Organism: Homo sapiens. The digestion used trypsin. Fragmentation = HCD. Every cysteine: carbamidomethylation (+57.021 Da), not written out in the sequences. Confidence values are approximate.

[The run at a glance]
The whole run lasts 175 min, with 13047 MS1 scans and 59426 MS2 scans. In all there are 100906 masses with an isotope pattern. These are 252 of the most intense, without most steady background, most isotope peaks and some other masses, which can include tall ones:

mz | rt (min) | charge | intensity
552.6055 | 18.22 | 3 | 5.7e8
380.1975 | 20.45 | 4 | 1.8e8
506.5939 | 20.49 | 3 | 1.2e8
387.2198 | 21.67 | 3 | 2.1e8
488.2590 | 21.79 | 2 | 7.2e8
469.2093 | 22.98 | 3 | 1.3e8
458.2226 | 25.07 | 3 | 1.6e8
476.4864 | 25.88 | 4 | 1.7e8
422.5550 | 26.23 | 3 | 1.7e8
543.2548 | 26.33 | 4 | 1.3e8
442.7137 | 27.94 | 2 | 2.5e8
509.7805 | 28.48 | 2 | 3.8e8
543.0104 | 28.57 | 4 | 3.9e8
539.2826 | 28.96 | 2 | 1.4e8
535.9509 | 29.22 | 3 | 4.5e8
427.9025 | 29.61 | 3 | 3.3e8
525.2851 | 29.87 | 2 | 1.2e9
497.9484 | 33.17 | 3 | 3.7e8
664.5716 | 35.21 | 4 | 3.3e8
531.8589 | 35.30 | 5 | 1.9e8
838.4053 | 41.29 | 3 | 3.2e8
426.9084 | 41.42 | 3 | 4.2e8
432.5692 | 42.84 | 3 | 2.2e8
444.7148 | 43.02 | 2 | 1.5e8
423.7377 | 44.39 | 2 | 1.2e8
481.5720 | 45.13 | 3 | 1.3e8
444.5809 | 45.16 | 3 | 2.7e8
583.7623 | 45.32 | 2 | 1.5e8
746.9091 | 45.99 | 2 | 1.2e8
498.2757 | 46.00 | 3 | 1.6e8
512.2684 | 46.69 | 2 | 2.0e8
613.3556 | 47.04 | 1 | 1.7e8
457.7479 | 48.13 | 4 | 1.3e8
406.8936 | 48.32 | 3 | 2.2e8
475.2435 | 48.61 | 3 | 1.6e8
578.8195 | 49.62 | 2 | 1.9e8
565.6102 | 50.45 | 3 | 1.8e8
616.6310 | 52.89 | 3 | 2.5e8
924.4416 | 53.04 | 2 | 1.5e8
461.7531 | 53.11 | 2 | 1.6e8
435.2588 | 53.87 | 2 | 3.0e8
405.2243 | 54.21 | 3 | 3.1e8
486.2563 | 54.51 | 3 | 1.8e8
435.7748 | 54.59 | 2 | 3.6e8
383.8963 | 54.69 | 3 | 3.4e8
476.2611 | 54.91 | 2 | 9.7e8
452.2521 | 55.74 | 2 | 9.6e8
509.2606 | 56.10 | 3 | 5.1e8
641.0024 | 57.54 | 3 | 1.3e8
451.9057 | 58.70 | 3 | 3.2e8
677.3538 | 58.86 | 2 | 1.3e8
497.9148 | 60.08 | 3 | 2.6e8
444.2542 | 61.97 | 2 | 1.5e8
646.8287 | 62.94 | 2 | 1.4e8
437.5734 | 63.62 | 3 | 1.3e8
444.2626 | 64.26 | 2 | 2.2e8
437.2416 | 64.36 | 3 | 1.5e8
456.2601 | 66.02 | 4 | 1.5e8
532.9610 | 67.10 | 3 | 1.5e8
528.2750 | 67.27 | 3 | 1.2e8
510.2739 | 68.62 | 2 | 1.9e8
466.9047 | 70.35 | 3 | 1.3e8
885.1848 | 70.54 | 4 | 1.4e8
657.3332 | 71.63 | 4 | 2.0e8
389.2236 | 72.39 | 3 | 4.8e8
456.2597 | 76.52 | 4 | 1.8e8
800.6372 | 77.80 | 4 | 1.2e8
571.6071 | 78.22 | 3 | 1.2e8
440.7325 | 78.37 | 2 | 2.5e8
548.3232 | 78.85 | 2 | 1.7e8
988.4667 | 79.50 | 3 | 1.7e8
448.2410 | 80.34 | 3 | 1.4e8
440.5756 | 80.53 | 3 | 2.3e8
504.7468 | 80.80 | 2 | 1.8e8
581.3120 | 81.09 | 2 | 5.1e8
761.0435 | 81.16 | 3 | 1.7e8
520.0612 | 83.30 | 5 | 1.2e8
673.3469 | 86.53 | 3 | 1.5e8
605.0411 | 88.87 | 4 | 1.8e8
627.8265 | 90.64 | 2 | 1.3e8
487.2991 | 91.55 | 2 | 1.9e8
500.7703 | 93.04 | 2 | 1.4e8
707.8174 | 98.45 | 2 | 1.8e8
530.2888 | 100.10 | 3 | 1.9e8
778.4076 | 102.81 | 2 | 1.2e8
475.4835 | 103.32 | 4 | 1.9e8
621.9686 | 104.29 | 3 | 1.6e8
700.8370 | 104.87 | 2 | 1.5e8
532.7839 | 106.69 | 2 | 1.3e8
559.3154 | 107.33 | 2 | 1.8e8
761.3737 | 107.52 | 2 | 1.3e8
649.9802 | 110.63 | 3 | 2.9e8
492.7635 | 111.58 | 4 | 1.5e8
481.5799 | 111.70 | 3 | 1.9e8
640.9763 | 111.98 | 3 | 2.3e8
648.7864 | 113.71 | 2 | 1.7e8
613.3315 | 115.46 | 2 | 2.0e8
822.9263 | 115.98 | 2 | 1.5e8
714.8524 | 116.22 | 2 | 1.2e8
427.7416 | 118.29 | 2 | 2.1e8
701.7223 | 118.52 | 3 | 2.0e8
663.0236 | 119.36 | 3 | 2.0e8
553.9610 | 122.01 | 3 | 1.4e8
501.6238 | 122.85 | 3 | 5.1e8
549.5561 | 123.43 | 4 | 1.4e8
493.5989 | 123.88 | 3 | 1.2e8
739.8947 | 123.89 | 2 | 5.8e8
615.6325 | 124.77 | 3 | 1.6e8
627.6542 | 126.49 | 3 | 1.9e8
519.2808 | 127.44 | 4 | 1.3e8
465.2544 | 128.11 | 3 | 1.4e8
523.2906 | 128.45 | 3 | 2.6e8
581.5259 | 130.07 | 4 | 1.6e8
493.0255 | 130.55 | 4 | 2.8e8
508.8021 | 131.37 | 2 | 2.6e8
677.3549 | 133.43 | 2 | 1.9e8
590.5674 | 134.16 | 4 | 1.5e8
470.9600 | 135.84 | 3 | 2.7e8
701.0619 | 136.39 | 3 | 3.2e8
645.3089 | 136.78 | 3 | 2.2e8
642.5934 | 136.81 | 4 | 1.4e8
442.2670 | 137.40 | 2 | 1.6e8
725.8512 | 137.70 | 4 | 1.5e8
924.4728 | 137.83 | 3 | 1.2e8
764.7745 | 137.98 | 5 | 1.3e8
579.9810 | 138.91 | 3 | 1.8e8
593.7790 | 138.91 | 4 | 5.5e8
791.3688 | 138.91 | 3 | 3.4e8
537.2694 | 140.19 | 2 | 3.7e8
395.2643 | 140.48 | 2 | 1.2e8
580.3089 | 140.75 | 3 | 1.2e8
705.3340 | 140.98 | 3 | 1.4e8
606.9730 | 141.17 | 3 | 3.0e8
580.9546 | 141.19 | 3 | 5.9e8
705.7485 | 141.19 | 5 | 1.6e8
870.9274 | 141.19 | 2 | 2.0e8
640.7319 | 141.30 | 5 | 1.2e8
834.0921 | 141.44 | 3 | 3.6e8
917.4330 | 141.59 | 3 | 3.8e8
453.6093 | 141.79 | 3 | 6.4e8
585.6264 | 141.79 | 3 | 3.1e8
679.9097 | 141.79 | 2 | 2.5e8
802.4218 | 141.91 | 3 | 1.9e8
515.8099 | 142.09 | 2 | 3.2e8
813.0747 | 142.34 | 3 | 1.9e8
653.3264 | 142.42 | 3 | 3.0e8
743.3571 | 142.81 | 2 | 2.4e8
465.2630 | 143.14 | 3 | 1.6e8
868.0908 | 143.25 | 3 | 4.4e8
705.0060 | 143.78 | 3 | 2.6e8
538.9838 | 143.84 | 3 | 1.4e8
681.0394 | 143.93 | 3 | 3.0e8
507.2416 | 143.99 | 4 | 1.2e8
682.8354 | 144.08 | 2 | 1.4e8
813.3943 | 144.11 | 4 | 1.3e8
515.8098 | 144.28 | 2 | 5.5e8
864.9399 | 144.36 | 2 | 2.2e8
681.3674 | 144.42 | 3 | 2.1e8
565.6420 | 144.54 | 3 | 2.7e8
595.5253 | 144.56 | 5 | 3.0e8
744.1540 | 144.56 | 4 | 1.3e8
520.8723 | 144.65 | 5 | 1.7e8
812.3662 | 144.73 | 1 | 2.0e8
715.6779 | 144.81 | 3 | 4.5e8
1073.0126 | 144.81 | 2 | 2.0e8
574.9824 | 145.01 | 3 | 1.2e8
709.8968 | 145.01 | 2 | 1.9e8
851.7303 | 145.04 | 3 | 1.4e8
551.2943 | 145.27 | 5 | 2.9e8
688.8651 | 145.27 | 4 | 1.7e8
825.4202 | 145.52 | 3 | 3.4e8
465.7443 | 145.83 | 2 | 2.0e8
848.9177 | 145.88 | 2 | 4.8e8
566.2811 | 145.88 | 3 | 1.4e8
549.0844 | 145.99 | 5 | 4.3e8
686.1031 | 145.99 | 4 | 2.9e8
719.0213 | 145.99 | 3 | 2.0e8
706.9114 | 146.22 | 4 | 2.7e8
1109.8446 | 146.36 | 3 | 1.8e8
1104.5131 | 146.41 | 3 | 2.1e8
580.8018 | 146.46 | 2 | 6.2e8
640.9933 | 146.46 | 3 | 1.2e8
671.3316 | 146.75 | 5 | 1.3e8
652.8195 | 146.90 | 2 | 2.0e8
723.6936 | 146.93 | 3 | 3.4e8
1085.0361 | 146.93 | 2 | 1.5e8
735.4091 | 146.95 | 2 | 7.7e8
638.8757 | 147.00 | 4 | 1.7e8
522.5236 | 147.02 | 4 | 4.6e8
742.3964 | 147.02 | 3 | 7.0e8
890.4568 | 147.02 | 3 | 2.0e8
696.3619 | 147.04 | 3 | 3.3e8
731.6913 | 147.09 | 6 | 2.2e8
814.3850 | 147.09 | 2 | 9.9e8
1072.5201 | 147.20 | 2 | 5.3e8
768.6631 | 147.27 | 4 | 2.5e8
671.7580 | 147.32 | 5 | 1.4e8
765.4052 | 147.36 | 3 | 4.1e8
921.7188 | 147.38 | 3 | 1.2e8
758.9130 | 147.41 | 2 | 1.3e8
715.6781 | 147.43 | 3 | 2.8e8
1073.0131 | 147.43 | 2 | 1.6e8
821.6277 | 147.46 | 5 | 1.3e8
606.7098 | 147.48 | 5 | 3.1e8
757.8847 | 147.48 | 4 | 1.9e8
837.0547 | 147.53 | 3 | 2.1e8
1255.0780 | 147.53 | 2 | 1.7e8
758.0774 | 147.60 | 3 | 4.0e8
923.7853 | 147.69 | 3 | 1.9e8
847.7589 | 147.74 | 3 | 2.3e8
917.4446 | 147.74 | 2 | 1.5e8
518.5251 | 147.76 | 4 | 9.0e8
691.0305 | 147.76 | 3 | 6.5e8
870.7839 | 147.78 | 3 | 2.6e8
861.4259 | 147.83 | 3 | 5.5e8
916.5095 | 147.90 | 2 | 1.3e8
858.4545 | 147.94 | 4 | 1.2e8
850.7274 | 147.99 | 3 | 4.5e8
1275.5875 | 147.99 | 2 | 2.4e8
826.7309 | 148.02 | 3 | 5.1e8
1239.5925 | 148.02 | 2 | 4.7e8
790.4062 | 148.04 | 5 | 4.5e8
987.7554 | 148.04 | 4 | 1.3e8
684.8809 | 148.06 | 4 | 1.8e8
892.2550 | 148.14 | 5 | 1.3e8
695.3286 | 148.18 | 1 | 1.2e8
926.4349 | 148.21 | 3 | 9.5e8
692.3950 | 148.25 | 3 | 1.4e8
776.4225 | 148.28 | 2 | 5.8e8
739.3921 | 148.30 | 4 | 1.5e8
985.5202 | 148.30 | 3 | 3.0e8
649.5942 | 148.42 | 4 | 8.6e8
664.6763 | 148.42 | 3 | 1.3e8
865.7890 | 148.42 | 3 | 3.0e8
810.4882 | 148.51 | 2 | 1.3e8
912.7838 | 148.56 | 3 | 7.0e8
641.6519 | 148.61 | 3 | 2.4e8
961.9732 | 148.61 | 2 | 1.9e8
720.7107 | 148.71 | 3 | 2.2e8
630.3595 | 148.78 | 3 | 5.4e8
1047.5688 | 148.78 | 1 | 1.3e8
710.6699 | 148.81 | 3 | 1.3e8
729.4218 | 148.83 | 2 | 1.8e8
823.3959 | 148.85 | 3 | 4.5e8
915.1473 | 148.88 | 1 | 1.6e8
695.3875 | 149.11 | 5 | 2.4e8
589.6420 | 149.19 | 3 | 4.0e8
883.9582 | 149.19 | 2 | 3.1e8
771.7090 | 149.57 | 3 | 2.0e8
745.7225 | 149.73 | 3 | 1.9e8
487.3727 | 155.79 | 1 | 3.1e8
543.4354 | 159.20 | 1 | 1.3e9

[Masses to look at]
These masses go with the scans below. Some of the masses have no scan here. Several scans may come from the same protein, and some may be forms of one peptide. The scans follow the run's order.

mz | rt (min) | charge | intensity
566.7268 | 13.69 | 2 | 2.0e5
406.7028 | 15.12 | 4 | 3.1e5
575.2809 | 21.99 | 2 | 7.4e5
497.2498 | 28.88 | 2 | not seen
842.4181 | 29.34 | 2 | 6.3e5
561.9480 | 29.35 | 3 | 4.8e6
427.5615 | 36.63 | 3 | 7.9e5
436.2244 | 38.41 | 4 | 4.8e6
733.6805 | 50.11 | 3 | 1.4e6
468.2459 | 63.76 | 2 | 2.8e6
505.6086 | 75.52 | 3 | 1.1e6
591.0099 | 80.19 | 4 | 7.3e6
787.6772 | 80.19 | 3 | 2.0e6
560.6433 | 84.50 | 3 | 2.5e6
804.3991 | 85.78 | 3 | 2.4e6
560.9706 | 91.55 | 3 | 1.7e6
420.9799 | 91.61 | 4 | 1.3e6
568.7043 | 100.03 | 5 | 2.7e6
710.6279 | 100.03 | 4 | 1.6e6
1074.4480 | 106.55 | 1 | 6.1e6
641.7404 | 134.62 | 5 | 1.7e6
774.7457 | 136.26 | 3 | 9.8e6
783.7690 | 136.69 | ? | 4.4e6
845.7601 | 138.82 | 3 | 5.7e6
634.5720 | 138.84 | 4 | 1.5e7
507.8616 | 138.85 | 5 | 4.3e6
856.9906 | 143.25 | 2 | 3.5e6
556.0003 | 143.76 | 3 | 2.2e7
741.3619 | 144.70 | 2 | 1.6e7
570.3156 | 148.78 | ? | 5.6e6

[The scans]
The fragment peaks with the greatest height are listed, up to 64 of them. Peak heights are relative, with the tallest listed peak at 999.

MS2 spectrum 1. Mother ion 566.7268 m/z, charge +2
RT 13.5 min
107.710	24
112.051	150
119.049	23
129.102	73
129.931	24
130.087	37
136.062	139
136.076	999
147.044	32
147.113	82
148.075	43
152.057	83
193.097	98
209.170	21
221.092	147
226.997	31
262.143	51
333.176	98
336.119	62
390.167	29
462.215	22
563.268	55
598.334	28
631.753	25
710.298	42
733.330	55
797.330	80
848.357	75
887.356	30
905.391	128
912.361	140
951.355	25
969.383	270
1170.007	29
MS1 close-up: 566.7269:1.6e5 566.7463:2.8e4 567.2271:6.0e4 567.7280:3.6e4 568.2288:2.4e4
Fragment assignments: 147.113 [y1 +K] | 262.143 [y2 +D] | 333.176 [y3 +A] | 462.215 [y4 +E] | 563.268 [y5 +T] | 710.298 [y6 +M[Oxidation]] | 797.330 [y7 +S] | 912.361 [y8 +D] | 969.383 [y9 +G] | 221.092 [b2 +YG] | 336.119 [b3 +D] | 129.102 [y1-H2O] | 130.087 [y1-NH3] | 390.167 [y7-H2O²⁺] | 848.357 [y8-CH4SO] | 193.097 [a2] | 136.076 [Y immonium]
Putative peptide: YGDSM[Oxidation]TEADK (99%)

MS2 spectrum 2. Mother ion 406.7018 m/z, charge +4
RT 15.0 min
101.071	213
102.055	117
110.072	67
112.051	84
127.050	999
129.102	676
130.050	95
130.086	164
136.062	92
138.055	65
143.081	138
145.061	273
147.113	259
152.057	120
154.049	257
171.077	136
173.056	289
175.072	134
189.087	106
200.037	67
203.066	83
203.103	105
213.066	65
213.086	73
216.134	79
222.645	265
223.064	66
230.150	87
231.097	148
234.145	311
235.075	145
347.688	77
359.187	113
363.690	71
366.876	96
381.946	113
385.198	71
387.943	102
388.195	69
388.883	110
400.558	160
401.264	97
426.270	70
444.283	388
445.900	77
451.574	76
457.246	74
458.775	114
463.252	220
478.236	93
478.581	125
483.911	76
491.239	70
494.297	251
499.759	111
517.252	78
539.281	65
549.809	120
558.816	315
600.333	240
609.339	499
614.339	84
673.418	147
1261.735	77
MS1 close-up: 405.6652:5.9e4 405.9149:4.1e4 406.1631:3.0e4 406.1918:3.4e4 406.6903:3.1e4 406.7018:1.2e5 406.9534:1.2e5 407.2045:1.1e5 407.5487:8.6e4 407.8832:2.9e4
Fragment assignments: 147.113 [y1 +K] | 234.145 [y2 +S] | 444.283 [y4 +PL] | 222.645 [y4²⁺] | 673.418 [y6 +TK] | 401.264 [y7²⁺ +K] | 458.775 [y8²⁺ +D] | 494.297 [y9²⁺ +A] | 558.816 [y10²⁺ +E] | 609.339 [y11²⁺ +T] | 363.690 [y13⁴⁺ +SM[Oxidation]] | 173.056 [b2 +GD] | 129.102 [y1-H2O] | 130.086 [y1-NH3] | 216.134 [y2-H2O] | 426.270 [y4-H2O] | 549.809 [y10-H2O²⁺] | 600.333 [y11-H2O²⁺] | 145.061 [a2] | 102.055 [E immonium]
Putative peptide: GDSM[Oxidation]TEADKTKPLSK (99%)

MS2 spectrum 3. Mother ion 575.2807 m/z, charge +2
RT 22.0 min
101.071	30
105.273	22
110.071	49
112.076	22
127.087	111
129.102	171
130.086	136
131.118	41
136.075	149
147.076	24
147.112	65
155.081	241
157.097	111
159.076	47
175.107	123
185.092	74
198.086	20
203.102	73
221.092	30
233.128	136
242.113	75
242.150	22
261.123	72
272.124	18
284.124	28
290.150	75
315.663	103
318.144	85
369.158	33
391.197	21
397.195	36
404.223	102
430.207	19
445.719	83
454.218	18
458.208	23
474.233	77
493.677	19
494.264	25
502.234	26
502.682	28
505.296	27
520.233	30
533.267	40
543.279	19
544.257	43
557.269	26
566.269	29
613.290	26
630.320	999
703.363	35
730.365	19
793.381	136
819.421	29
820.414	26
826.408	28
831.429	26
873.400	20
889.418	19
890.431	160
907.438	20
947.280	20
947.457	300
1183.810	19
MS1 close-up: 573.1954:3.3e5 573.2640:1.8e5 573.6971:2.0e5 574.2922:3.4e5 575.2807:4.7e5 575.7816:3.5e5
Fragment assignments: 147.076 [y1 +Q] | 404.223 [y3 +TR] | 533.267 [y4 +E] | 630.320 [y5 +P] | 315.663 [y5²⁺] | 793.381 [y6 +Y] | 397.195 [y6²⁺] | 890.431 [y7 +P] | 445.719 [y7²⁺] | 947.457 [y8 +G] | 474.233 [y8²⁺] | 203.102 [b2 +TT] | 613.290 [y5-NH3] | 873.400 [y7-NH3] | 185.092 [b2-H2O] | 242.113 [b3-H2O] | 502.234 [b5-H2O] | 175.107 [a2] | 566.269 [p-H2O²⁺] | 127.087 [int. GP-CO] | 155.081 [int. GP] | 159.076 [int. TG] | 233.128 [int. PY-CO] | 261.123 [int. PY] | 318.144 [int. GPY] | 101.071 [Q immonium] | 136.075 [Y immonium]
Putative peptide: TTGPYPETRQ (99%)

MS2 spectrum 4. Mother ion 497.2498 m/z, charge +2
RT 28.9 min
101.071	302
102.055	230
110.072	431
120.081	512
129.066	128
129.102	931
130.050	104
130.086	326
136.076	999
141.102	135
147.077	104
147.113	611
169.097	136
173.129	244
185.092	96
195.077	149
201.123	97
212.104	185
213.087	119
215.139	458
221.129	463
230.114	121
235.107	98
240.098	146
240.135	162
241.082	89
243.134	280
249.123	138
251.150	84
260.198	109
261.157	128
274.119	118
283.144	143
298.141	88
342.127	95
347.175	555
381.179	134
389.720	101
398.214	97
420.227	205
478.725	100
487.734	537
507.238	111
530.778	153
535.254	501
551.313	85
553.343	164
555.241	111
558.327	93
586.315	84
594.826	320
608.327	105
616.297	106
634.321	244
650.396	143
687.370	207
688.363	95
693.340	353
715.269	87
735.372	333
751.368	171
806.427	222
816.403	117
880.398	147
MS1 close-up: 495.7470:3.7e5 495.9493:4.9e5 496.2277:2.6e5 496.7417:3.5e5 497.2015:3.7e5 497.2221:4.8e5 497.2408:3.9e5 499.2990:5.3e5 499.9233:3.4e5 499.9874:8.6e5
Fragment assignments: 147.113 [y1 +K] | 381.179 [y3 +SM[Oxidation]] | 751.368 [y6 +ELQ] | 880.398 [y7 +E] | 243.134 [b2 +LE] | 129.102 [y1-H2O] | 130.086 [y1-NH3] | 558.327 [y5-CH4SO] | 687.370 [y6-CH4SO] | 816.403 [y7-CH4SO] | 215.139 [a2] | 101.071 [Q immonium] | 102.055 [E immonium]
Putative peptide: LEELQSM[Oxidation]K (90%)

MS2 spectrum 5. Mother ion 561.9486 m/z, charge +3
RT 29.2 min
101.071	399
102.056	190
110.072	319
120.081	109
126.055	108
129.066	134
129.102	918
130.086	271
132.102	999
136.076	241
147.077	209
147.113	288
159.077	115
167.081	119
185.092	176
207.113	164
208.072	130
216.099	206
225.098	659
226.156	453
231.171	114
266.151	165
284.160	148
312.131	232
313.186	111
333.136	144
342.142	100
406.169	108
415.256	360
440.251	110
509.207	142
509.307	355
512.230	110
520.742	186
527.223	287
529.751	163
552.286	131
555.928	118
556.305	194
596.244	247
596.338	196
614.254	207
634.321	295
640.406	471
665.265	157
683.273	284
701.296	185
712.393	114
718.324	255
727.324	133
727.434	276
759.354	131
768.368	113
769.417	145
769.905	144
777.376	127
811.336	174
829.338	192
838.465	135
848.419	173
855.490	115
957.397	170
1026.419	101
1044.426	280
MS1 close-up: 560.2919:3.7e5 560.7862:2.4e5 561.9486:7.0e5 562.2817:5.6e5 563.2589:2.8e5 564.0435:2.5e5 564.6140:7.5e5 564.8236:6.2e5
Fragment assignments: 132.102 [y1 +I] | 231.171 [y2 +V] | 415.256 [y4 +PS] | 640.406 [y6 +PK] | 727.434 [y7 +S] | 855.490 [y8 +Q] | 225.098 [b2 +SH] | 312.131 [b3 +S] | 527.223 [b5 +SQ] | 614.254 [b6 +S] | 701.296 [b7 +S] | 829.338 [b8 +Q] | 957.397 [b9 +Q] | 1044.426 [b10 +S] | 838.465 [y8-NH3] | 509.207 [b5-H2O] | 596.244 [b6-H2O] | 683.273 [b7-H2O] | 342.142 [b7-H2O²⁺] | 811.336 [b8-H2O] | 406.169 [b8-H2O²⁺] | 1026.419 [b10-H2O] | 718.324 [b14-H2O²⁺] | 768.368 [b15-NH3²⁺] | 167.081 [int. SP-H2O] | 185.092 [int. SP] | 216.099 [int. SQ] | 226.156 [int. PK] | 266.151 [int. PSV-H2O] | 284.160 [int. PSV] | 313.186 [int. SPK] | 509.307 [int. PKPSV] | 101.071 [Q immonium] | 110.072 [H immonium]
Putative peptide: SHSSQSSQQSPKPSVI (99%)

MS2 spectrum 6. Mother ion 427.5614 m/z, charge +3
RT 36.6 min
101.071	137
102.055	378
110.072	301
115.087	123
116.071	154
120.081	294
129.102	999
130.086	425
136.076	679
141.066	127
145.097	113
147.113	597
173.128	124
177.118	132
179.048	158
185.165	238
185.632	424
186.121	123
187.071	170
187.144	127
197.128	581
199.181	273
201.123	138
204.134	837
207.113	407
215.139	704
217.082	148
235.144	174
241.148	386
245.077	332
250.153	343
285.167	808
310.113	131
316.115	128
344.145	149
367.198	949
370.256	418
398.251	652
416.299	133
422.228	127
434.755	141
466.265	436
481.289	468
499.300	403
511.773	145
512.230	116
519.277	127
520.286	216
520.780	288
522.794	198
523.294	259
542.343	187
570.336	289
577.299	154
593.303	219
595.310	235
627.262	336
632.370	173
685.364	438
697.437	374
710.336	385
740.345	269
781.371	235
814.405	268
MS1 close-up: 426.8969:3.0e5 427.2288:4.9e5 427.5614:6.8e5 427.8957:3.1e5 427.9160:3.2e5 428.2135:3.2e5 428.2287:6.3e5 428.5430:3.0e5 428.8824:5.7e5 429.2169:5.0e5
Fragment assignments: 147.113 [y1 +K] | 204.134 [y2 +G] | 367.198 [y3 +Y] | 466.265 [y4 +V] | 595.310 [y5 +E] | 710.336 [y6 +N[Deamidated]] | 781.371 [y7 +A] | 285.167 [b2 +RQ] | 398.251 [b3 +I] | 499.300 [b4 +T] | 250.153 [b4²⁺] | 570.336 [b5 +A] | 685.364 [b6 +N[Deamidated]] | 814.405 [b7 +E] | 129.102 [y1-H2O] | 130.086 [y1-NH3] | 577.299 [y5-H2O] | 481.289 [b4-H2O] | 241.148 [b4-H2O²⁺] | 370.256 [a3] | 542.343 [a5] | 187.071 [int. AN[Deamidated]] | 187.144 [int. IT-CO] | 197.128 [int. IT-H2O] | 215.139 [int. IT] | 217.082 [int. N[Deamidated]E-CO] | 245.077 [int. N[Deamidated]E] | 316.115 [int. AN[Deamidated]E] | 344.145 [int. N[Deamidated]EV] | 101.071 [Q immonium] | 102.055 [E immonium] | 136.076 [Y immonium]
Putative peptide: RQITAN[Deamidated]EVYGK at M+1 (90%)

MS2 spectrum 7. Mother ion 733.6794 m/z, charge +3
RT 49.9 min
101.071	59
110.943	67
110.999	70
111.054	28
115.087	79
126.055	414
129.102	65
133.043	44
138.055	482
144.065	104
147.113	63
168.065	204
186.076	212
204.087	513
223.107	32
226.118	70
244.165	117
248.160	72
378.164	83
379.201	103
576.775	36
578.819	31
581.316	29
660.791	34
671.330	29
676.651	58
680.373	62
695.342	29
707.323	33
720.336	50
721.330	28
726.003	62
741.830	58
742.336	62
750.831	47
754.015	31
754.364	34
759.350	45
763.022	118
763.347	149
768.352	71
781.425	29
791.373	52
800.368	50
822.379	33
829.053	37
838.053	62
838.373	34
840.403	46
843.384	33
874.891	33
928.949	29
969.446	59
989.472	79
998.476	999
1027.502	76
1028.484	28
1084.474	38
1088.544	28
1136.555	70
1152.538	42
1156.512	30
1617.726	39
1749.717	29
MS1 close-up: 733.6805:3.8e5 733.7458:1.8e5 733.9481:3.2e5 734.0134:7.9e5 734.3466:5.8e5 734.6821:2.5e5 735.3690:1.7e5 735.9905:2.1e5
Fragment assignments: 147.113 [y1 +K] | 248.160 [y2 +T] | 379.201 [y3 +M] | 840.403 [y8] | 969.446 [y9 +E] | 1084.474 [y10 +D] | 581.316 [b5] | 680.373 [b6 +V] | 781.425 [b7 +T] | 1027.502 [b9 +MD] | 1617.726 [b15] | 874.891 [b16²⁺ +M] | 129.102 [y1-H2O] | 707.323 [b13-H2O²⁺] | 750.831 [b14-H2O²⁺] | 800.368 [b15-H2O²⁺] | 138.055 [HexNAc fragment oxonium] | 144.065 [HexNAc fragment oxonium] | 168.065 [HexNAc-2H2O oxonium] | 186.076 [HexNAc-H2O oxonium] | 204.087 [HexNAc oxonium] | 998.476 [Y0²⁺]
Putative peptide: SHRTVVTMDESTSSVMTK + O-linked sugar of composition HexNAc1 (+203.079 Da) (site open) (90%)

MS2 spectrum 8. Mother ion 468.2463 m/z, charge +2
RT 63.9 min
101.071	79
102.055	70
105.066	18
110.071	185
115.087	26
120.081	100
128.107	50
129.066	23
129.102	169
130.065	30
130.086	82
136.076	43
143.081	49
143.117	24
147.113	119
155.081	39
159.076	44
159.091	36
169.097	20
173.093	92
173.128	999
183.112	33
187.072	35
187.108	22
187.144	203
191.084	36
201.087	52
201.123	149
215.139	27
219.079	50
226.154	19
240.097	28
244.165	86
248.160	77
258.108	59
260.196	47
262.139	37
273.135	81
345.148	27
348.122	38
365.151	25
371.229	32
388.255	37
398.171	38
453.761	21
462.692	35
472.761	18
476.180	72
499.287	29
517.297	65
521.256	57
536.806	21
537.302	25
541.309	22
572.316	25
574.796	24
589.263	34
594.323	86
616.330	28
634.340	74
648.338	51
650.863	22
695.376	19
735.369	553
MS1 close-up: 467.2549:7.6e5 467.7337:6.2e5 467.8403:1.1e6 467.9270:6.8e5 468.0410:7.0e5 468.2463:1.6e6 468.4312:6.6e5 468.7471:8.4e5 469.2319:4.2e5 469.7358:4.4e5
Fragment assignments: 147.113 [y1 +K] | 260.196 [y2 +L] | 388.255 [y3 +Q] | 517.297 [y4 +E] | 648.338 [y5 +M] | 735.369 [y6 +S] | 201.123 [b2 +SI] | 129.102 [y1-H2O] | 130.086 [y1-NH3] | 371.229 [y3-NH3] | 499.287 [y4-H2O] | 183.112 [b2-H2O] | 173.128 [a2] | 191.084 [int. SM-CO] | 219.079 [int. SM] | 240.097 [int. EQ-H2O] | 258.108 [int. EQ] | 348.122 [int. SME] | 476.180 [int. SMEQ] | 101.071 [Q immonium] | 102.055 [E immonium]
Putative peptide: SISMEQLK (99%)

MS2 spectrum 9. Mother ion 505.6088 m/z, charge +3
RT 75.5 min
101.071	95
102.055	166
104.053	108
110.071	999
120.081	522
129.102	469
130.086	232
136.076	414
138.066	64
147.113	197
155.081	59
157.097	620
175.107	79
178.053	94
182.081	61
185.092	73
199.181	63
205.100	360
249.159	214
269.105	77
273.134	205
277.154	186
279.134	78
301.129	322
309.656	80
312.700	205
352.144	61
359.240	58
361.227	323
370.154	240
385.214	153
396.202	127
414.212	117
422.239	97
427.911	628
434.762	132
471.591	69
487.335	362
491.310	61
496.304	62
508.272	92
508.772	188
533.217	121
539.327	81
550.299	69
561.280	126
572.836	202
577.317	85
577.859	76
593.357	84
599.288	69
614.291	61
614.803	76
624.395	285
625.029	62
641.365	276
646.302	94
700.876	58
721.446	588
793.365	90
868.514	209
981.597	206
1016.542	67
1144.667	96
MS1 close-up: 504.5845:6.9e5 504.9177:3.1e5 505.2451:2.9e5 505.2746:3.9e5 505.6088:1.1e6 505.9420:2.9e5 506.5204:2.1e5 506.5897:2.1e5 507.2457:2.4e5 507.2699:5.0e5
Fragment assignments: 147.113 [y1 +K] | 487.335 [y4 +ARI] | 624.395 [y5 +H] | 312.700 [y5²⁺] | 721.446 [y6 +P] | 361.227 [y6²⁺] | 868.514 [y7 +F] | 434.762 [y7²⁺] | 981.597 [y8 +I] | 1144.667 [y9 +Y] | 572.836 [y9²⁺] | 641.365 [y10²⁺ +H] | 427.911 [y10³⁺] | 471.591 [y11³⁺ +M] | 370.154 [b3 +TMH] | 533.217 [b4 +Y] | 646.302 [b5 +I] | 793.365 [b6 +F] | 129.102 [y1-H2O] | 130.086 [y1-NH3] | 352.144 [b3-H2O] | 205.100 [a2] | 249.159 [int. YI-CO] | 269.105 [int. MH] | 273.134 [int. HY-CO] | 277.154 [int. YI] | 301.129 [int. HY] | 414.212 [int. HYI] | 561.280 [int. HYIF] | 104.053 [M immonium] | 110.071 [H immonium] | 120.081 [F immonium] | 136.076 [Y immonium]
Putative peptide: TMHYIFPHARIK at M+1 (99%)

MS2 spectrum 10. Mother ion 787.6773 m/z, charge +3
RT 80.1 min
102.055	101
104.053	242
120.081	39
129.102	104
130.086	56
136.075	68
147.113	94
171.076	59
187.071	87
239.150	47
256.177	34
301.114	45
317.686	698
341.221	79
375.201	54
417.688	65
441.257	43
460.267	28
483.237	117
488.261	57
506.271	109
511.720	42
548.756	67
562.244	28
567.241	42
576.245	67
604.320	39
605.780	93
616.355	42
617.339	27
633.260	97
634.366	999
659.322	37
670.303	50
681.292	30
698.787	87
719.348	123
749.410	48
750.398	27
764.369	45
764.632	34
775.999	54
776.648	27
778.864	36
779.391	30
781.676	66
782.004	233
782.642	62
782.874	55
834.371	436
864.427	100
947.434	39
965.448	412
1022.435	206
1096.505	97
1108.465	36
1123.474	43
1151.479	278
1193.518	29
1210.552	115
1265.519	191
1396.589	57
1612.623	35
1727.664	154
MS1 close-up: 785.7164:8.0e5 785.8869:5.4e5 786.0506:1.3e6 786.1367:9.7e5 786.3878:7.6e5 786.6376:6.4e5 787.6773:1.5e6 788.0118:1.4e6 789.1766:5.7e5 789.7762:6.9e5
Fragment assignments: 147.113 [y1 +K] | 634.366 [y5] | 317.686 [y5²⁺] | 375.201 [y6²⁺ +D] | 864.427 [y7 +D] | 483.237 [y8²⁺ +T] | 1096.505 [y9 +M] | 548.756 [y9²⁺] | 1210.552 [y10 +N] | 605.780 [y10²⁺] | 670.303 [y11²⁺ +E] | 256.177 [b2 +VR] | 441.257 [b4 +GQ] | 604.320 [b5 +Y] | 719.348 [b6 +D] | 834.371 [b7 +D] | 417.688 [b7²⁺] | 1022.435 [b9 +MG] | 511.720 [b9²⁺] | 1151.479 [b10 +E] | 576.245 [b10²⁺] | 1265.519 [b11 +N] | 633.260 [b11²⁺] | 698.787 [b12²⁺ +M] | 1612.623 [b14 +TD] | 1727.664 [b15 +D] | 129.102 [y1-H2O] | 130.086 [y1-NH3] | 616.355 [y5-H2O] | 617.339 [y5-NH3] | 1193.518 [y10-NH3] | 239.150 [b2-NH3] | 120.081 [b2-NH3²⁺] | 567.241 [b10-H2O²⁺] | 781.676 [p-H2O³⁺] | 782.004 [p-NH3³⁺] | 187.071 [int. GE] | 301.114 [int. GEN] | 488.261 [int. PRSF] | 102.055 [E immonium] | 104.053 [M immonium] | 136.075 [Y immonium]
Putative peptide: VRGQYDDMGENMTDDPRSFK (99%)

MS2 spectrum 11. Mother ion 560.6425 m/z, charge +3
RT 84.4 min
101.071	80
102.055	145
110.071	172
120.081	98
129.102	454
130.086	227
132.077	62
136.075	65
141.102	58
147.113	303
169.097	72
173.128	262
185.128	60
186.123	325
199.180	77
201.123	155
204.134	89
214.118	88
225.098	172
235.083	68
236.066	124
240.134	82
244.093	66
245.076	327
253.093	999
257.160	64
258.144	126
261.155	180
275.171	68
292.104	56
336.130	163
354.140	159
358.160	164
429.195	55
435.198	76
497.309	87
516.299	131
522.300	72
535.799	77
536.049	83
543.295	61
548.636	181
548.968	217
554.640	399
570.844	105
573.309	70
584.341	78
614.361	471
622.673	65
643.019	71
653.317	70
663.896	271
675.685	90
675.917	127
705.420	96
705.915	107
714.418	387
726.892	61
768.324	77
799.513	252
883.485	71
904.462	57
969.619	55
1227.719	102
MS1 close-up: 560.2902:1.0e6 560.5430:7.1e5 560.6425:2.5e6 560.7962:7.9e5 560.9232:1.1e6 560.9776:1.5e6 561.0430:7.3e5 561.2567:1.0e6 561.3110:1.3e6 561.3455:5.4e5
Fragment assignments: 147.113 [y1 +K] | 204.134 [y2 +G] | 261.155 [y3 +G] | 799.513 [y8] | 969.619 [y10 +GL] | 570.844 [y12²⁺ +GN] | 1227.719 [y13 +S] | 614.361 [y13²⁺] | 663.896 [y14²⁺ +V] | 714.418 [y15²⁺ +T] | 522.300 [y16³⁺ +H] | 253.093 [b2 +DH] | 354.140 [b3 +T] | 768.324 [b8] | 129.102 [y1-H2O] | 130.086 [y1-NH3] | 186.123 [y2-H2O] | 705.420 [y15-H2O²⁺] | 235.083 [b2-H2O] | 336.130 [b3-H2O] | 435.198 [b4-H2O] | 225.098 [a2] | 554.640 [p-H2O³⁺] | 173.128 [int. TV-CO] | 201.123 [int. TV] | 214.118 [int. VGG] | 110.071 [H immonium] | 705.915 [y15-H2O²⁺ iso1]
Putative peptide: DHTVSGNGLGIRIVGGK (99%)

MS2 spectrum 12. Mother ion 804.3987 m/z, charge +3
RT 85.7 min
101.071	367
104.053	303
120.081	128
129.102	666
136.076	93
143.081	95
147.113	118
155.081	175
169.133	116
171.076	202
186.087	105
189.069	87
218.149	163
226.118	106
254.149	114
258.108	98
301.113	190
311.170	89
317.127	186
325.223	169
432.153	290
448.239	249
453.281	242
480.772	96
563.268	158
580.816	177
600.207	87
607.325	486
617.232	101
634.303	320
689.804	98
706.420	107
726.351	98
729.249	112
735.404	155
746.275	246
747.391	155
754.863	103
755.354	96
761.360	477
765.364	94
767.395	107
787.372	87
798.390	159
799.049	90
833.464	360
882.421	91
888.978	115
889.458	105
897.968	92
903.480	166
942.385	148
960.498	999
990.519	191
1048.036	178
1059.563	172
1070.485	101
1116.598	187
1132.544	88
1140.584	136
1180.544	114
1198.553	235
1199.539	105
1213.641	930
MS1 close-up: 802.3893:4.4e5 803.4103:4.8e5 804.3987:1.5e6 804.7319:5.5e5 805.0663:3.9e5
Fragment assignments: 147.113 [y1 +K] | 218.149 [y2 +A] | 448.239 [y4 +TE] | 563.268 [y5 +D] | 634.303 [y6 +A] | 747.391 [y7 +L] | 903.480 [y9 +VG] | 960.498 [y10 +G] | 1059.563 [y11 +V] | 1116.598 [y12 +G] | 1213.641 [y13 +P] | 607.325 [y13²⁺] | 735.404 [y15²⁺ +KQ] | 833.464 [y17²⁺ +PV] | 897.968 [y18²⁺ +E] | 990.519 [y20²⁺ +GQ] | 1048.036 [y21²⁺ +N[Deamidated]] | 1140.584 [y23²⁺ +GQ] | 189.069 [b2 +MG] | 317.127 [b3 +Q] | 432.153 [b4 +N[Deamidated]] | 617.232 [b6 +GQ] | 746.275 [b7 +E] | 942.385 [b9 +PV] | 1070.485 [b10 +K] | 1198.553 [b11 +Q] | 726.351 [b14²⁺ +PGV] | 754.863 [b15²⁺ +G] | 889.458 [b18²⁺ +VGL] | 129.102 [y1-H2O] | 787.372 [y8-NH3] | 888.978 [y18-H2O²⁺] | 600.207 [b6-NH3] | 729.249 [b7-NH3] | 1180.544 [b11-H2O] | 798.390 [p-H2O³⁺] | 155.081 [int. PG] | 186.087 [int. GQ] | 226.118 [int. QP] | 254.149 [int. PGV] | 258.108 [int. QE] | 301.113 [int. GQN[Deamidated]] | 311.170 [int. PGVG] | 325.223 [int. PVK] | 453.281 [int. PVKQ] | 101.071 [Q immonium] | 104.053 [M immonium]
Putative peptide: MGQN[Deamidated]GQEPVKQPGVGVGLADTEAK (99%)

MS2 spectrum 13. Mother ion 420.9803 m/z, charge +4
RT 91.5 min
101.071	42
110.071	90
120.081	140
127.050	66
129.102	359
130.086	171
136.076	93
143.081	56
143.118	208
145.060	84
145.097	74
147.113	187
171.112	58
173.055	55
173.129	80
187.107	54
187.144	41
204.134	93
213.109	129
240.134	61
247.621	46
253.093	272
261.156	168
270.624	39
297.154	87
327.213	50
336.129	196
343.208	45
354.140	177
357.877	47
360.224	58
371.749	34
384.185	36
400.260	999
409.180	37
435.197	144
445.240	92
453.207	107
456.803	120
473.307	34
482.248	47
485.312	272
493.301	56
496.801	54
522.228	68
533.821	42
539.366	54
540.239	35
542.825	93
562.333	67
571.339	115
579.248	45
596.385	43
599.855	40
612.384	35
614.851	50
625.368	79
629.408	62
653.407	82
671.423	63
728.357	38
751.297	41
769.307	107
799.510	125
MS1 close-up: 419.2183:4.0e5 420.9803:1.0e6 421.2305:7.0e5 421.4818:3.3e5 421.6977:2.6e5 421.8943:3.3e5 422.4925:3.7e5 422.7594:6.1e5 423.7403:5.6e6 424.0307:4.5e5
Against scan 11, this peptide measures about 0.99 Da heavier. The peaks in common include scan 11's b2, b3, y1, y2, y3 and y8. Moved by the same mass, divided by the ion's charge: that scan's b8 to 769.307, y12²⁺ to 571.339, y13²⁺ to 614.851.
Fragment assignments: 147.113 [y1 +K] | 204.134 [y2 +G] | 261.156 [y3 +G] | 360.224 [y4 +V] | 473.307 [y5 +I] | 629.408 [y6 +R] | 371.749 [y7²⁺ +I] | 799.510 [y8 +G] | 400.260 [y8²⁺] | 456.803 [y9²⁺ +L] | 485.312 [y10²⁺ +G] | 542.825 [y11²⁺ +N[Deamidated]] | 571.339 [y12²⁺ +G] | 614.851 [y13²⁺ +S] | 253.093 [b2 +DH] | 127.050 [b2²⁺] | 354.140 [b3 +T] | 453.207 [b4 +V] | 540.239 [b5 +S] | 270.624 [b5²⁺] | 769.307 [b8 +GN[Deamidated]G] | 129.102 [y1-H2O] | 130.086 [y1-NH3] | 187.107 [y2-NH3] | 612.384 [y6-NH3] | 336.129 [b3-H2O] | 435.197 [b4-H2O] | 522.228 [b5-H2O] | 579.248 [b6-H2O] | 751.297 [b8-H2O] | 143.118 [int. GL-CO] | 145.060 [int. SG] | 171.112 [int. GL] | 173.055 [int. GN[Deamidated]] | 327.213 [int. GIR] | 110.071 [H immonium]
Putative peptide: DHTVSGN[Deamidated]GLGIRIVGGK (99%)

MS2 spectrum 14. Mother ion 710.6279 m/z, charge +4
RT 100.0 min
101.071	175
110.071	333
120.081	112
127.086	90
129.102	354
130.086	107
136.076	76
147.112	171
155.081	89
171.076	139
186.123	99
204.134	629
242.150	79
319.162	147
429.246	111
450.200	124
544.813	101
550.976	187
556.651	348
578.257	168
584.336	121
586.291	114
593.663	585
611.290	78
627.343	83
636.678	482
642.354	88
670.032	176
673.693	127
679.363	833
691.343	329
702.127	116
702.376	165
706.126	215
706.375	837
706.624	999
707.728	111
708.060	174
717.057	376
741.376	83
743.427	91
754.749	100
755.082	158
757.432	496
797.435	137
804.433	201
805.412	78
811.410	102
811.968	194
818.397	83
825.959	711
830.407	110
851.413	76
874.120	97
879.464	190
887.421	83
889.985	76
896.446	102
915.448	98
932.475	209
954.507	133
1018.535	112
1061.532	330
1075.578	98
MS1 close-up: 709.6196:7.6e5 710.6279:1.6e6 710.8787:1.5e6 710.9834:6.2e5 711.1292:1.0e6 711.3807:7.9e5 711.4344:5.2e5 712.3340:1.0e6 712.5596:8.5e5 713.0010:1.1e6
Fragment assignments: 147.112 [y1 +K] | 204.134 [y2 +G] | 319.162 [y3 +N[Deamidated]] | 450.200 [y4 +M] | 578.257 [y5 +Q] | 691.343 [y6 +I] | 804.433 [y7 +I] | 932.475 [y8 +Q] | 1061.532 [y9 +E] | 544.813 [b9²⁺] | 757.432 [b13²⁺] | 825.959 [b14²⁺ +H] | 550.976 [b14³⁺] | 889.985 [b15²⁺ +Q] | 593.663 [b15³⁺] | 954.507 [b16²⁺ +E] | 636.678 [b16³⁺] | 1018.535 [b17²⁺ +Q] | 679.363 [b17³⁺] | 717.057 [b18³⁺ +I] | 754.749 [b19³⁺ +I] | 797.435 [b20³⁺ +Q] | 879.464 [b22³⁺ +MN[Deamidated]] | 129.102 [y1-H2O] | 130.086 [y1-NH3] | 186.123 [y2-H2O] | 915.448 [y8-NH3] | 586.291 [y10-H2O²⁺] | 584.336 [b10-H2O²⁺] | 706.126 [p-H2O⁴⁺] | 706.375 [p-NH3⁴⁺] | 242.150 [int. QI] | 101.071 [Q immonium] | 110.071 [H immonium] | 706.624 [p-NH3⁴⁺ iso1] | 755.082 [b19³⁺ iso1]
Putative peptide: LPERLVHSRPLSQHQEQIIQMN[Deamidated]GK (99%)

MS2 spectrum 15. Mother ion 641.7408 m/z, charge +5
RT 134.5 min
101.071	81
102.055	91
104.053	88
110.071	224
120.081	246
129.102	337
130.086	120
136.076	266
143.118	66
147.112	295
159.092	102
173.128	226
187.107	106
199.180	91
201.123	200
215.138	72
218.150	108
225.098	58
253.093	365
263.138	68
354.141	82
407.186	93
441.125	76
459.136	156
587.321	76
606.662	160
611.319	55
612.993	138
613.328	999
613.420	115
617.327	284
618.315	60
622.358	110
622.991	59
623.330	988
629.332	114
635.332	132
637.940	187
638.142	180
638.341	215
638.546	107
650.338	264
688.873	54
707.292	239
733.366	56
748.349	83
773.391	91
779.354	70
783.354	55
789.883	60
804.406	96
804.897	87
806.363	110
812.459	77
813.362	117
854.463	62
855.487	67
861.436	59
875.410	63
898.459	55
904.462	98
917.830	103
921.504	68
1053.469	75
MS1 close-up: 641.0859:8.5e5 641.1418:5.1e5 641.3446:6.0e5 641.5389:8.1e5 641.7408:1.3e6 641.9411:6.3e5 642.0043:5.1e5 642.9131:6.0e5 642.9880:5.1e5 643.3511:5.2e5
Fragment assignments: 147.112 [y1 +K] | 218.150 [y2 +A] | 622.358 [y6] | 921.504 [y9 +GEI] | 650.338 [y13²⁺] | 812.459 [y24³⁺] | 917.830 [y28³⁺] | 253.093 [b2 +DH] | 354.141 [b3 +T] | 129.102 [y1-H2O] | 130.086 [y1-NH3] | 201.123 [y2-NH3] | 225.098 [a2] | 637.940 [p-H2O⁵⁺] | 638.142 [p-NH3⁵⁺] | 102.055 [E immonium] | 110.071 [H immonium] | 136.076 [Y immonium] | 638.341 [p-NH3⁵⁺ iso1] | 638.546 [p-NH3⁵⁺ iso2]
Putative peptide: DHTVSGN[Deamidated]GLGIRIVGGKEIPGHSGEIGAYIAK at M+1 (90%)

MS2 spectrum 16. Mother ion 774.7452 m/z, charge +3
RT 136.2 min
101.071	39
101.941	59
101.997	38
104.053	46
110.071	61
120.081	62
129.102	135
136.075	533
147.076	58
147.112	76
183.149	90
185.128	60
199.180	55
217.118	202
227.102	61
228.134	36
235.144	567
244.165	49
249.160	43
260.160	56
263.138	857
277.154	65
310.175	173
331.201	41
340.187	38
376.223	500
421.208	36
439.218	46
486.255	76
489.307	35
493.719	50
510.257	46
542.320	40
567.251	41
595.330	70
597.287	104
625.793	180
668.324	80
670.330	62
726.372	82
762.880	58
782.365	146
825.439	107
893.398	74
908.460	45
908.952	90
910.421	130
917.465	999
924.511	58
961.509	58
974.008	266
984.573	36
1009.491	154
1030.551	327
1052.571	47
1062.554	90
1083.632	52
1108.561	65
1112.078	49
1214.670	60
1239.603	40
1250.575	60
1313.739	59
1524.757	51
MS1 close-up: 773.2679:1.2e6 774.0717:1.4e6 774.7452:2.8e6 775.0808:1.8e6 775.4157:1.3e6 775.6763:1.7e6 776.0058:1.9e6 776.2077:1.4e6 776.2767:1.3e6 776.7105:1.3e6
Fragment assignments: 147.112 [y1 +K] | 310.175 [y2 +Y] | 439.218 [y3 +E] | 510.257 [y4 +A] | 597.287 [y5 +S] | 668.324 [y6 +A] | 782.365 [y7 +N] | 910.421 [y8 +Q] | 1009.491 [y9 +V] | 1108.561 [y10 +V] | 1239.603 [y11 +M] | 917.465 [y17²⁺] | 974.008 [y18²⁺ +L] | 1030.551 [y19²⁺ +L] | 1112.078 [y20²⁺ +Y] | 263.138 [b2 +VY] | 376.223 [b3 +L] | 489.307 [b4 +L] | 1083.632 [b10] | 542.320 [b10²⁺] | 1214.670 [b11 +M] | 1313.739 [b12 +V] | 129.102 [y1-H2O] | 147.076 [y2-NH3²⁺] | 421.208 [y3-H2O] | 893.398 [y8-NH3] | 908.460 [y17-H2O²⁺] | 908.952 [y17-NH3²⁺] | 235.144 [a2] | 228.134 [int. QV] | 249.160 [int. YL-CO] | 277.154 [int. YL] | 595.330 [int. PGRGQV] | 101.071 [Q immonium] | 104.053 [M immonium] | 136.075 [Y immonium]
Putative peptide: VYLLPGRGQVMVVQNASAEYK (99%)

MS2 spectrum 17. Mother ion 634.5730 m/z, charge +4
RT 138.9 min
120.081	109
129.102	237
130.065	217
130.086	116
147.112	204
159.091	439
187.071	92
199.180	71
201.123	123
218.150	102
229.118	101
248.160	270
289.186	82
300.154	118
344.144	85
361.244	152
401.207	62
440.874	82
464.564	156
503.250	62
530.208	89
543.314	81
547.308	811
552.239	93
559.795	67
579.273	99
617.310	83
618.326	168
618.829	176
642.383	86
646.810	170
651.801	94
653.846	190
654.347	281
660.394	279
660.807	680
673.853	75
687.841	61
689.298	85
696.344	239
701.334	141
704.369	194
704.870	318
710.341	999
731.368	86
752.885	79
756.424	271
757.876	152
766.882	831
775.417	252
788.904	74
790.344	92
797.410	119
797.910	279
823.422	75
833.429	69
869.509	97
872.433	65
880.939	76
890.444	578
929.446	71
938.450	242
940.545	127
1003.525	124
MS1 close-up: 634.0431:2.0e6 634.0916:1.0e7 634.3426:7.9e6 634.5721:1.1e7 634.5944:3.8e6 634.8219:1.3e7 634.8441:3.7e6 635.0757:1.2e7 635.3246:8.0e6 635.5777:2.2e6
Fragment assignments: 147.112 [y1 +K] | 248.160 [y2 +T] | 361.244 [y3 +I] | 547.308 [y5 +GE] | 660.394 [y6 +I] | 775.417 [y7 +D] | 890.444 [y8 +D] | 1003.525 [y9 +I] | 187.071 [b2 +AD] | 300.154 [b3 +I] | 552.239 [b5 +DH] | 689.298 [b6 +H] | 790.344 [b7 +T] | 579.273 [b10²⁺ +PRN] | 660.807 [b11²⁺ +Y] | 440.874 [b11³⁺] | 710.341 [b12²⁺ +V] | 766.882 [b13²⁺ +L] | 823.422 [b14²⁺ +I] | 880.939 [b15²⁺ +D] | 938.450 [b16²⁺ +D] | 129.102 [y1-H2O] | 130.086 [y1-NH3] | 642.383 [y6-H2O] | 872.433 [y8-H2O] | 651.801 [b11-H2O²⁺] | 701.334 [b12-H2O²⁺] | 757.876 [b13-H2O²⁺] | 929.446 [b16-H2O²⁺] | 201.123 [int. DI-CO] | 229.118 [int. DI] | 344.144 [int. DID]
Putative peptide: ADIDHHTPRNYVLIDDIGEITK (99%)

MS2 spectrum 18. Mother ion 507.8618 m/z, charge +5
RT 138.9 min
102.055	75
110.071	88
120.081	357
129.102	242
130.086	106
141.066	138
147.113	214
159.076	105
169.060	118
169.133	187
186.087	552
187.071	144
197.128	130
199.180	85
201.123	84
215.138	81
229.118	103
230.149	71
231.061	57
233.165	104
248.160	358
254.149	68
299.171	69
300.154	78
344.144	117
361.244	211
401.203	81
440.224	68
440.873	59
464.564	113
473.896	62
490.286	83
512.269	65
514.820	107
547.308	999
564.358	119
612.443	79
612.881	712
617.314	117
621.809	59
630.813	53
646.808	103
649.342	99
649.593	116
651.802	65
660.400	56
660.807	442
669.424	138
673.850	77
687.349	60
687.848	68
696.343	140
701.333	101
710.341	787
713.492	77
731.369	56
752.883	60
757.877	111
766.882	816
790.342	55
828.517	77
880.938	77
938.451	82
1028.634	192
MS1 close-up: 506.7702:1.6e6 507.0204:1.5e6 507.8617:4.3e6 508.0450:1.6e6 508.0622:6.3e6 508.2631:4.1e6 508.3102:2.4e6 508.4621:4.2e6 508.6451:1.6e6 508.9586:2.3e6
Same neutral mass as scan 17, in a different charge state and at about the same time. Recurring here: that scan's b12²⁺, b13²⁺, b15²⁺, b16²⁺, y1, y2, y3 and y5.
Fragment assignments: 147.113 [y1 +K] | 248.160 [y2 +T] | 361.244 [y3 +I] | 490.286 [y4 +E] | 547.308 [y5 +G] | 187.071 [b2 +AD] | 300.154 [b3 +I] | 790.342 [b7] | 660.807 [b11²⁺] | 440.873 [b11³⁺] | 710.341 [b12²⁺ +V] | 473.896 [b12³⁺] | 766.882 [b13²⁺ +L] | 880.938 [b15²⁺ +ID] | 938.451 [b16²⁺ +D] | 129.102 [y1-H2O] | 130.086 [y1-NH3] | 230.149 [y2-H2O] | 169.060 [b2-H2O] | 651.802 [b11-H2O²⁺] | 701.333 [b12-H2O²⁺] | 757.877 [b13-H2O²⁺] | 159.076 [a2] | 197.128 [int. IT-H2O] | 201.123 [int. DI-CO] | 215.138 [int. IT] | 229.118 [int. DI] | 231.061 [int. DD] | 344.144 [int. DID] | 401.203 [int. GEIT] | 102.055 [E immonium] | 110.071 [H immonium]
Putative peptide: ADIDHHTPRNYVLIDDIGEITK (99%)

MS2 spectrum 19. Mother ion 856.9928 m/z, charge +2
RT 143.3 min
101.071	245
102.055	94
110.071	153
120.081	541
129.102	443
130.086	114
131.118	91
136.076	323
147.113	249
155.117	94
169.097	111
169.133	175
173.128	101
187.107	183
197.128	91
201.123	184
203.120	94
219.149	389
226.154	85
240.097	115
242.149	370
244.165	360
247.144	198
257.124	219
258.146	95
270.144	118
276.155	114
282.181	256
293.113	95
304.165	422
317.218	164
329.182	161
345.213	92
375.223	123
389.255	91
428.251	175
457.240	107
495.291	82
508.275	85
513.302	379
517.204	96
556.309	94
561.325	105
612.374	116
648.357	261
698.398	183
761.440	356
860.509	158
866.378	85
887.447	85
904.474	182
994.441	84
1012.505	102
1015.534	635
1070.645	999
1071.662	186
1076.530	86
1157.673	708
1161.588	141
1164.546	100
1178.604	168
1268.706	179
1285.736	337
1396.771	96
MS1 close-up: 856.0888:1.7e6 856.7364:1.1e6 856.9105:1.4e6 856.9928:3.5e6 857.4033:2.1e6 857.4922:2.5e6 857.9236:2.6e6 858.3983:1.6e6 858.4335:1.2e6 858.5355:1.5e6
Fragment assignments: 147.113 [y1 +K] | 276.155 [y2 +E] | 375.223 [y3 +V] | 561.325 [y5 +SV] | 648.357 [y6 +S] | 761.440 [y7 +L] | 860.509 [y8 +V] | 1070.645 [y10 +PL] | 1157.673 [y11 +S] | 1285.736 [y12 +Q] | 187.107 [b2 +VS] | 428.251 [b4 +LQ] | 556.309 [b5 +Q] | 129.102 [y1-H2O] | 130.086 [y1-NH3] | 258.146 [y2-H2O] | 1268.706 [y12-NH3] | 1396.771 [y13-NH3] | 698.398 [y13-H2O²⁺] | 169.097 [b2-H2O] | 282.181 [b3-H2O] | 329.182 [int. SLQ] | 457.240 [int. SLQQ] | 101.071 [Q immonium] | 102.055 [E immonium]
Putative peptide: VSLQQSPLVLSSVVEK (99%)
Further peaks fit a co-eluting peptide: VFGLQGVSRGMYDGPVYEVPATPK (3+, m/z 856.44): 244.165 [y2] | 247.144 [b2] | 304.165 [b3] | 345.213 [y3] | 513.302 [y5] | 612.374 [y6] | 904.474 [y8]

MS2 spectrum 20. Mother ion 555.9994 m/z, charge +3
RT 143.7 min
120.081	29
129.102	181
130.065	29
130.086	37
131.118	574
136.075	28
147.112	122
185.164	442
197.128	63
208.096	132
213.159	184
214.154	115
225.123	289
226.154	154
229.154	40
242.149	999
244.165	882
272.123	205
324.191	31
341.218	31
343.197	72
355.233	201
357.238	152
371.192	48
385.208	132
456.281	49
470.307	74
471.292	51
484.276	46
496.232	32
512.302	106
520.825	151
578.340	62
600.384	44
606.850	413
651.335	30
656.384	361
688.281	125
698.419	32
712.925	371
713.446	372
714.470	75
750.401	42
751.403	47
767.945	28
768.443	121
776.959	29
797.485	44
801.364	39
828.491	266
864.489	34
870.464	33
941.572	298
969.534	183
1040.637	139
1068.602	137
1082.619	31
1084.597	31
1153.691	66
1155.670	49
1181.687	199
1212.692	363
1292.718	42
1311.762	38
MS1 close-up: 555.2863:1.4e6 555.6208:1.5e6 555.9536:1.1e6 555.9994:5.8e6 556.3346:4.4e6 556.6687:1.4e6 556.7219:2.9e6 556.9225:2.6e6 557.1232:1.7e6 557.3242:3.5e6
Fragment assignments: 147.112 [y1 +K] | 244.165 [y2 +P] | 600.384 [y5 +RTV] | 357.238 [y6²⁺ +L] | 828.491 [y7 +D] | 941.572 [y8 +I] | 471.292 [y8²⁺] | 1040.637 [y9 +V] | 520.825 [y9²⁺] | 1155.670 [y10 +D] | 578.340 [y10²⁺] | 1212.692 [y11 +G] | 606.850 [y11²⁺] | 1311.762 [y12 +V] | 656.384 [y12²⁺] | 712.925 [y13²⁺ +L] | 776.959 [y14²⁺ +Q] | 242.149 [b2 +LQ] | 355.233 [b3 +L] | 129.102 [y1-H2O] | 130.086 [y1-NH3] | 226.154 [y2-H2O] | 767.945 [y14-H2O²⁺] | 768.443 [y14-NH3²⁺] | 225.123 [b2-NH3] | 214.154 [a2] | 185.164 [int. LV-CO] | 197.128 [int. VP] | 213.159 [int. LV] | 272.123 [int. VGD] | 341.218 [int. QLV] | 371.192 [int. VGDV] | 385.208 [int. LVGD] | 470.307 [int. LRTV]
Putative peptide: LQLVGDVIDLRTVPK (99%)

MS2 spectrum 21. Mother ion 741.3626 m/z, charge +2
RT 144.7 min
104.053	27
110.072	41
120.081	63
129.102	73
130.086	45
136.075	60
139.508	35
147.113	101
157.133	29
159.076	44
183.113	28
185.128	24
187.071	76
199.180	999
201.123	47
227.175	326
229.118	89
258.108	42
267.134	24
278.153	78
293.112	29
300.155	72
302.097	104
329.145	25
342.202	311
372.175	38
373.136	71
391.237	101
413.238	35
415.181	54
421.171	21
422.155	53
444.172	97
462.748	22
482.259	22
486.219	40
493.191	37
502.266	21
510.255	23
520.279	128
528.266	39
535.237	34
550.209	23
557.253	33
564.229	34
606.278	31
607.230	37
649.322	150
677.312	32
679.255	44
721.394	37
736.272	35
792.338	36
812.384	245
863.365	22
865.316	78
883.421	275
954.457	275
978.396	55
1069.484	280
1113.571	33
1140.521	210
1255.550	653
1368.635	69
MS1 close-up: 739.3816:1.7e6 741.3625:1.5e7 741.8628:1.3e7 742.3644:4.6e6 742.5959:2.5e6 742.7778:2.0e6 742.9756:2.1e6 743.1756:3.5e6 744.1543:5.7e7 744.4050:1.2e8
Fragment assignments: 147.113 [y1 +K] | 278.153 [y2 +M] | 391.237 [y3 +L] | 520.279 [y4 +E] | 649.322 [y5 +E] | 812.384 [y6 +Y] | 883.421 [y7 +A] | 954.457 [y8 +A] | 1069.484 [y9 +D] | 1140.521 [y10 +A] | 1255.550 [y11 +D] | 1368.635 [y12 +L] | 227.175 [b2 +LL] | 342.202 [b3 +D] | 413.238 [b4 +A] | 528.266 [b5 +D] | 129.102 [y1-H2O] | 130.086 [y1-NH3] | 502.266 [y4-H2O] | 510.255 [b5-H2O] | 199.180 [a2] | 159.076 [int. DA-CO] | 187.071 [int. DA] | 201.123 [int. LD-CO] | 229.118 [int. LD] | 258.108 [int. ADA] | 293.112 [int. YE] | 300.155 [int. LDA] | 302.097 [int. DAD] | 329.145 [int. ADAA] | 372.175 [int. EEL] | 373.136 [int. DADA] | 415.181 [int. LDAD] | 421.171 [int. DAAY] | 422.155 [int. YEE] | 493.191 [int. AYEE] | 535.237 [int. YEEL] | 104.053 [M immonium] | 136.075 [Y immonium]
Putative peptide: LLDADAAYEELMK (99%)

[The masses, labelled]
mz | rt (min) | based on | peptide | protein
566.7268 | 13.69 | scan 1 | YGDSM[Oxidation]TEADK | PCLO
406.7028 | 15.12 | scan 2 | GDSM[Oxidation]TEADKTKPLSK | PCLO
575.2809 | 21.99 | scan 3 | TTGPYPETRQ | PCLO
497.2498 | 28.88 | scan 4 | LEELQSM[Oxidation]K | PCLO
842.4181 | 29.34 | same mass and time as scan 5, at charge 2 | SHSSQSSQQSPKPSVI | PCLO
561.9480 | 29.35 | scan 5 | SHSSQSSQQSPKPSVI | PCLO
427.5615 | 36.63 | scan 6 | RQITAN[Deamidated]EVYGK at M+1 | PCLO
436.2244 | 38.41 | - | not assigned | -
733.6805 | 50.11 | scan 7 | SHRTVVTMDESTSSVMTK plus O-linked sugar of composition HexNAc1 (+203.079 Da), site not determined | PCLO
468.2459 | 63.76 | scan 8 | SISMEQLK | PCLO
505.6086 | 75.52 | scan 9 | TMHYIFPHARIK at M+1 | PCLO
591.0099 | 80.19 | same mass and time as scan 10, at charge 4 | VRGQYDDMGENMTDDPRSFK | PCLO
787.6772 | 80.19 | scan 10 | VRGQYDDMGENMTDDPRSFK | PCLO
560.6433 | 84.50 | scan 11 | DHTVSGNGLGIRIVGGK | PCLO
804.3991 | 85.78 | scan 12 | MGQN[Deamidated]GQEPVKQPGVGVGLADTEAK | PCLO
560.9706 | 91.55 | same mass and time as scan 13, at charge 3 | DHTVSGN[Deamidated]GLGIRIVGGK | PCLO
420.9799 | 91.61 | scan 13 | DHTVSGN[Deamidated]GLGIRIVGGK | PCLO
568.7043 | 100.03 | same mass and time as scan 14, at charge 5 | LPERLVHSRPLSQHQEQIIQMN[Deamidated]GK | PCLO
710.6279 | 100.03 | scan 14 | LPERLVHSRPLSQHQEQIIQMN[Deamidated]GK | PCLO
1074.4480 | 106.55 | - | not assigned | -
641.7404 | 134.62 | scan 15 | DHTVSGN[Deamidated]GLGIRIVGGKEIPGHSGEIGAYIAK at M+1 | PCLO
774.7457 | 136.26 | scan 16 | VYLLPGRGQVMVVQNASAEYK | PCLO
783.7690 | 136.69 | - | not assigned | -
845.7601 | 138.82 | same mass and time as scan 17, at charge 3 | ADIDHHTPRNYVLIDDIGEITK | PCLO
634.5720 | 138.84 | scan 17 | ADIDHHTPRNYVLIDDIGEITK | PCLO
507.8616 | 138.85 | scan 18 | ADIDHHTPRNYVLIDDIGEITK | PCLO
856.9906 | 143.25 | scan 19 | VSLQQSPLVLSSVVEK | PCLO
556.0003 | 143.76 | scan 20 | LQLVGDVIDLRTVPK | PCLO
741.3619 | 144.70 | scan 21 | LLDADAAYEELMK | PCLO
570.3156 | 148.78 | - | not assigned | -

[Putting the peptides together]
- Scans 1, 2, 3, 4, 5, 6, 7, 8, 9, 10, 11, 12, 13, 14, 15, 16, 17, 18, 19, 20 and 21: 19 peptides of Protein piccolo (PCLO, Q9Y6V0). These scans cover residues 2058-2070, 2721-2735, 2756-2766, 2905-2922, 3042-3051, 3257-3264, 3419-3438, 3497-3512, 4036-4057, 4463-4498, 4505-4536, 4631-4646, 4734-4754, 4776-4783, 4837-4852 and 4981-5004 of its 5142 residues.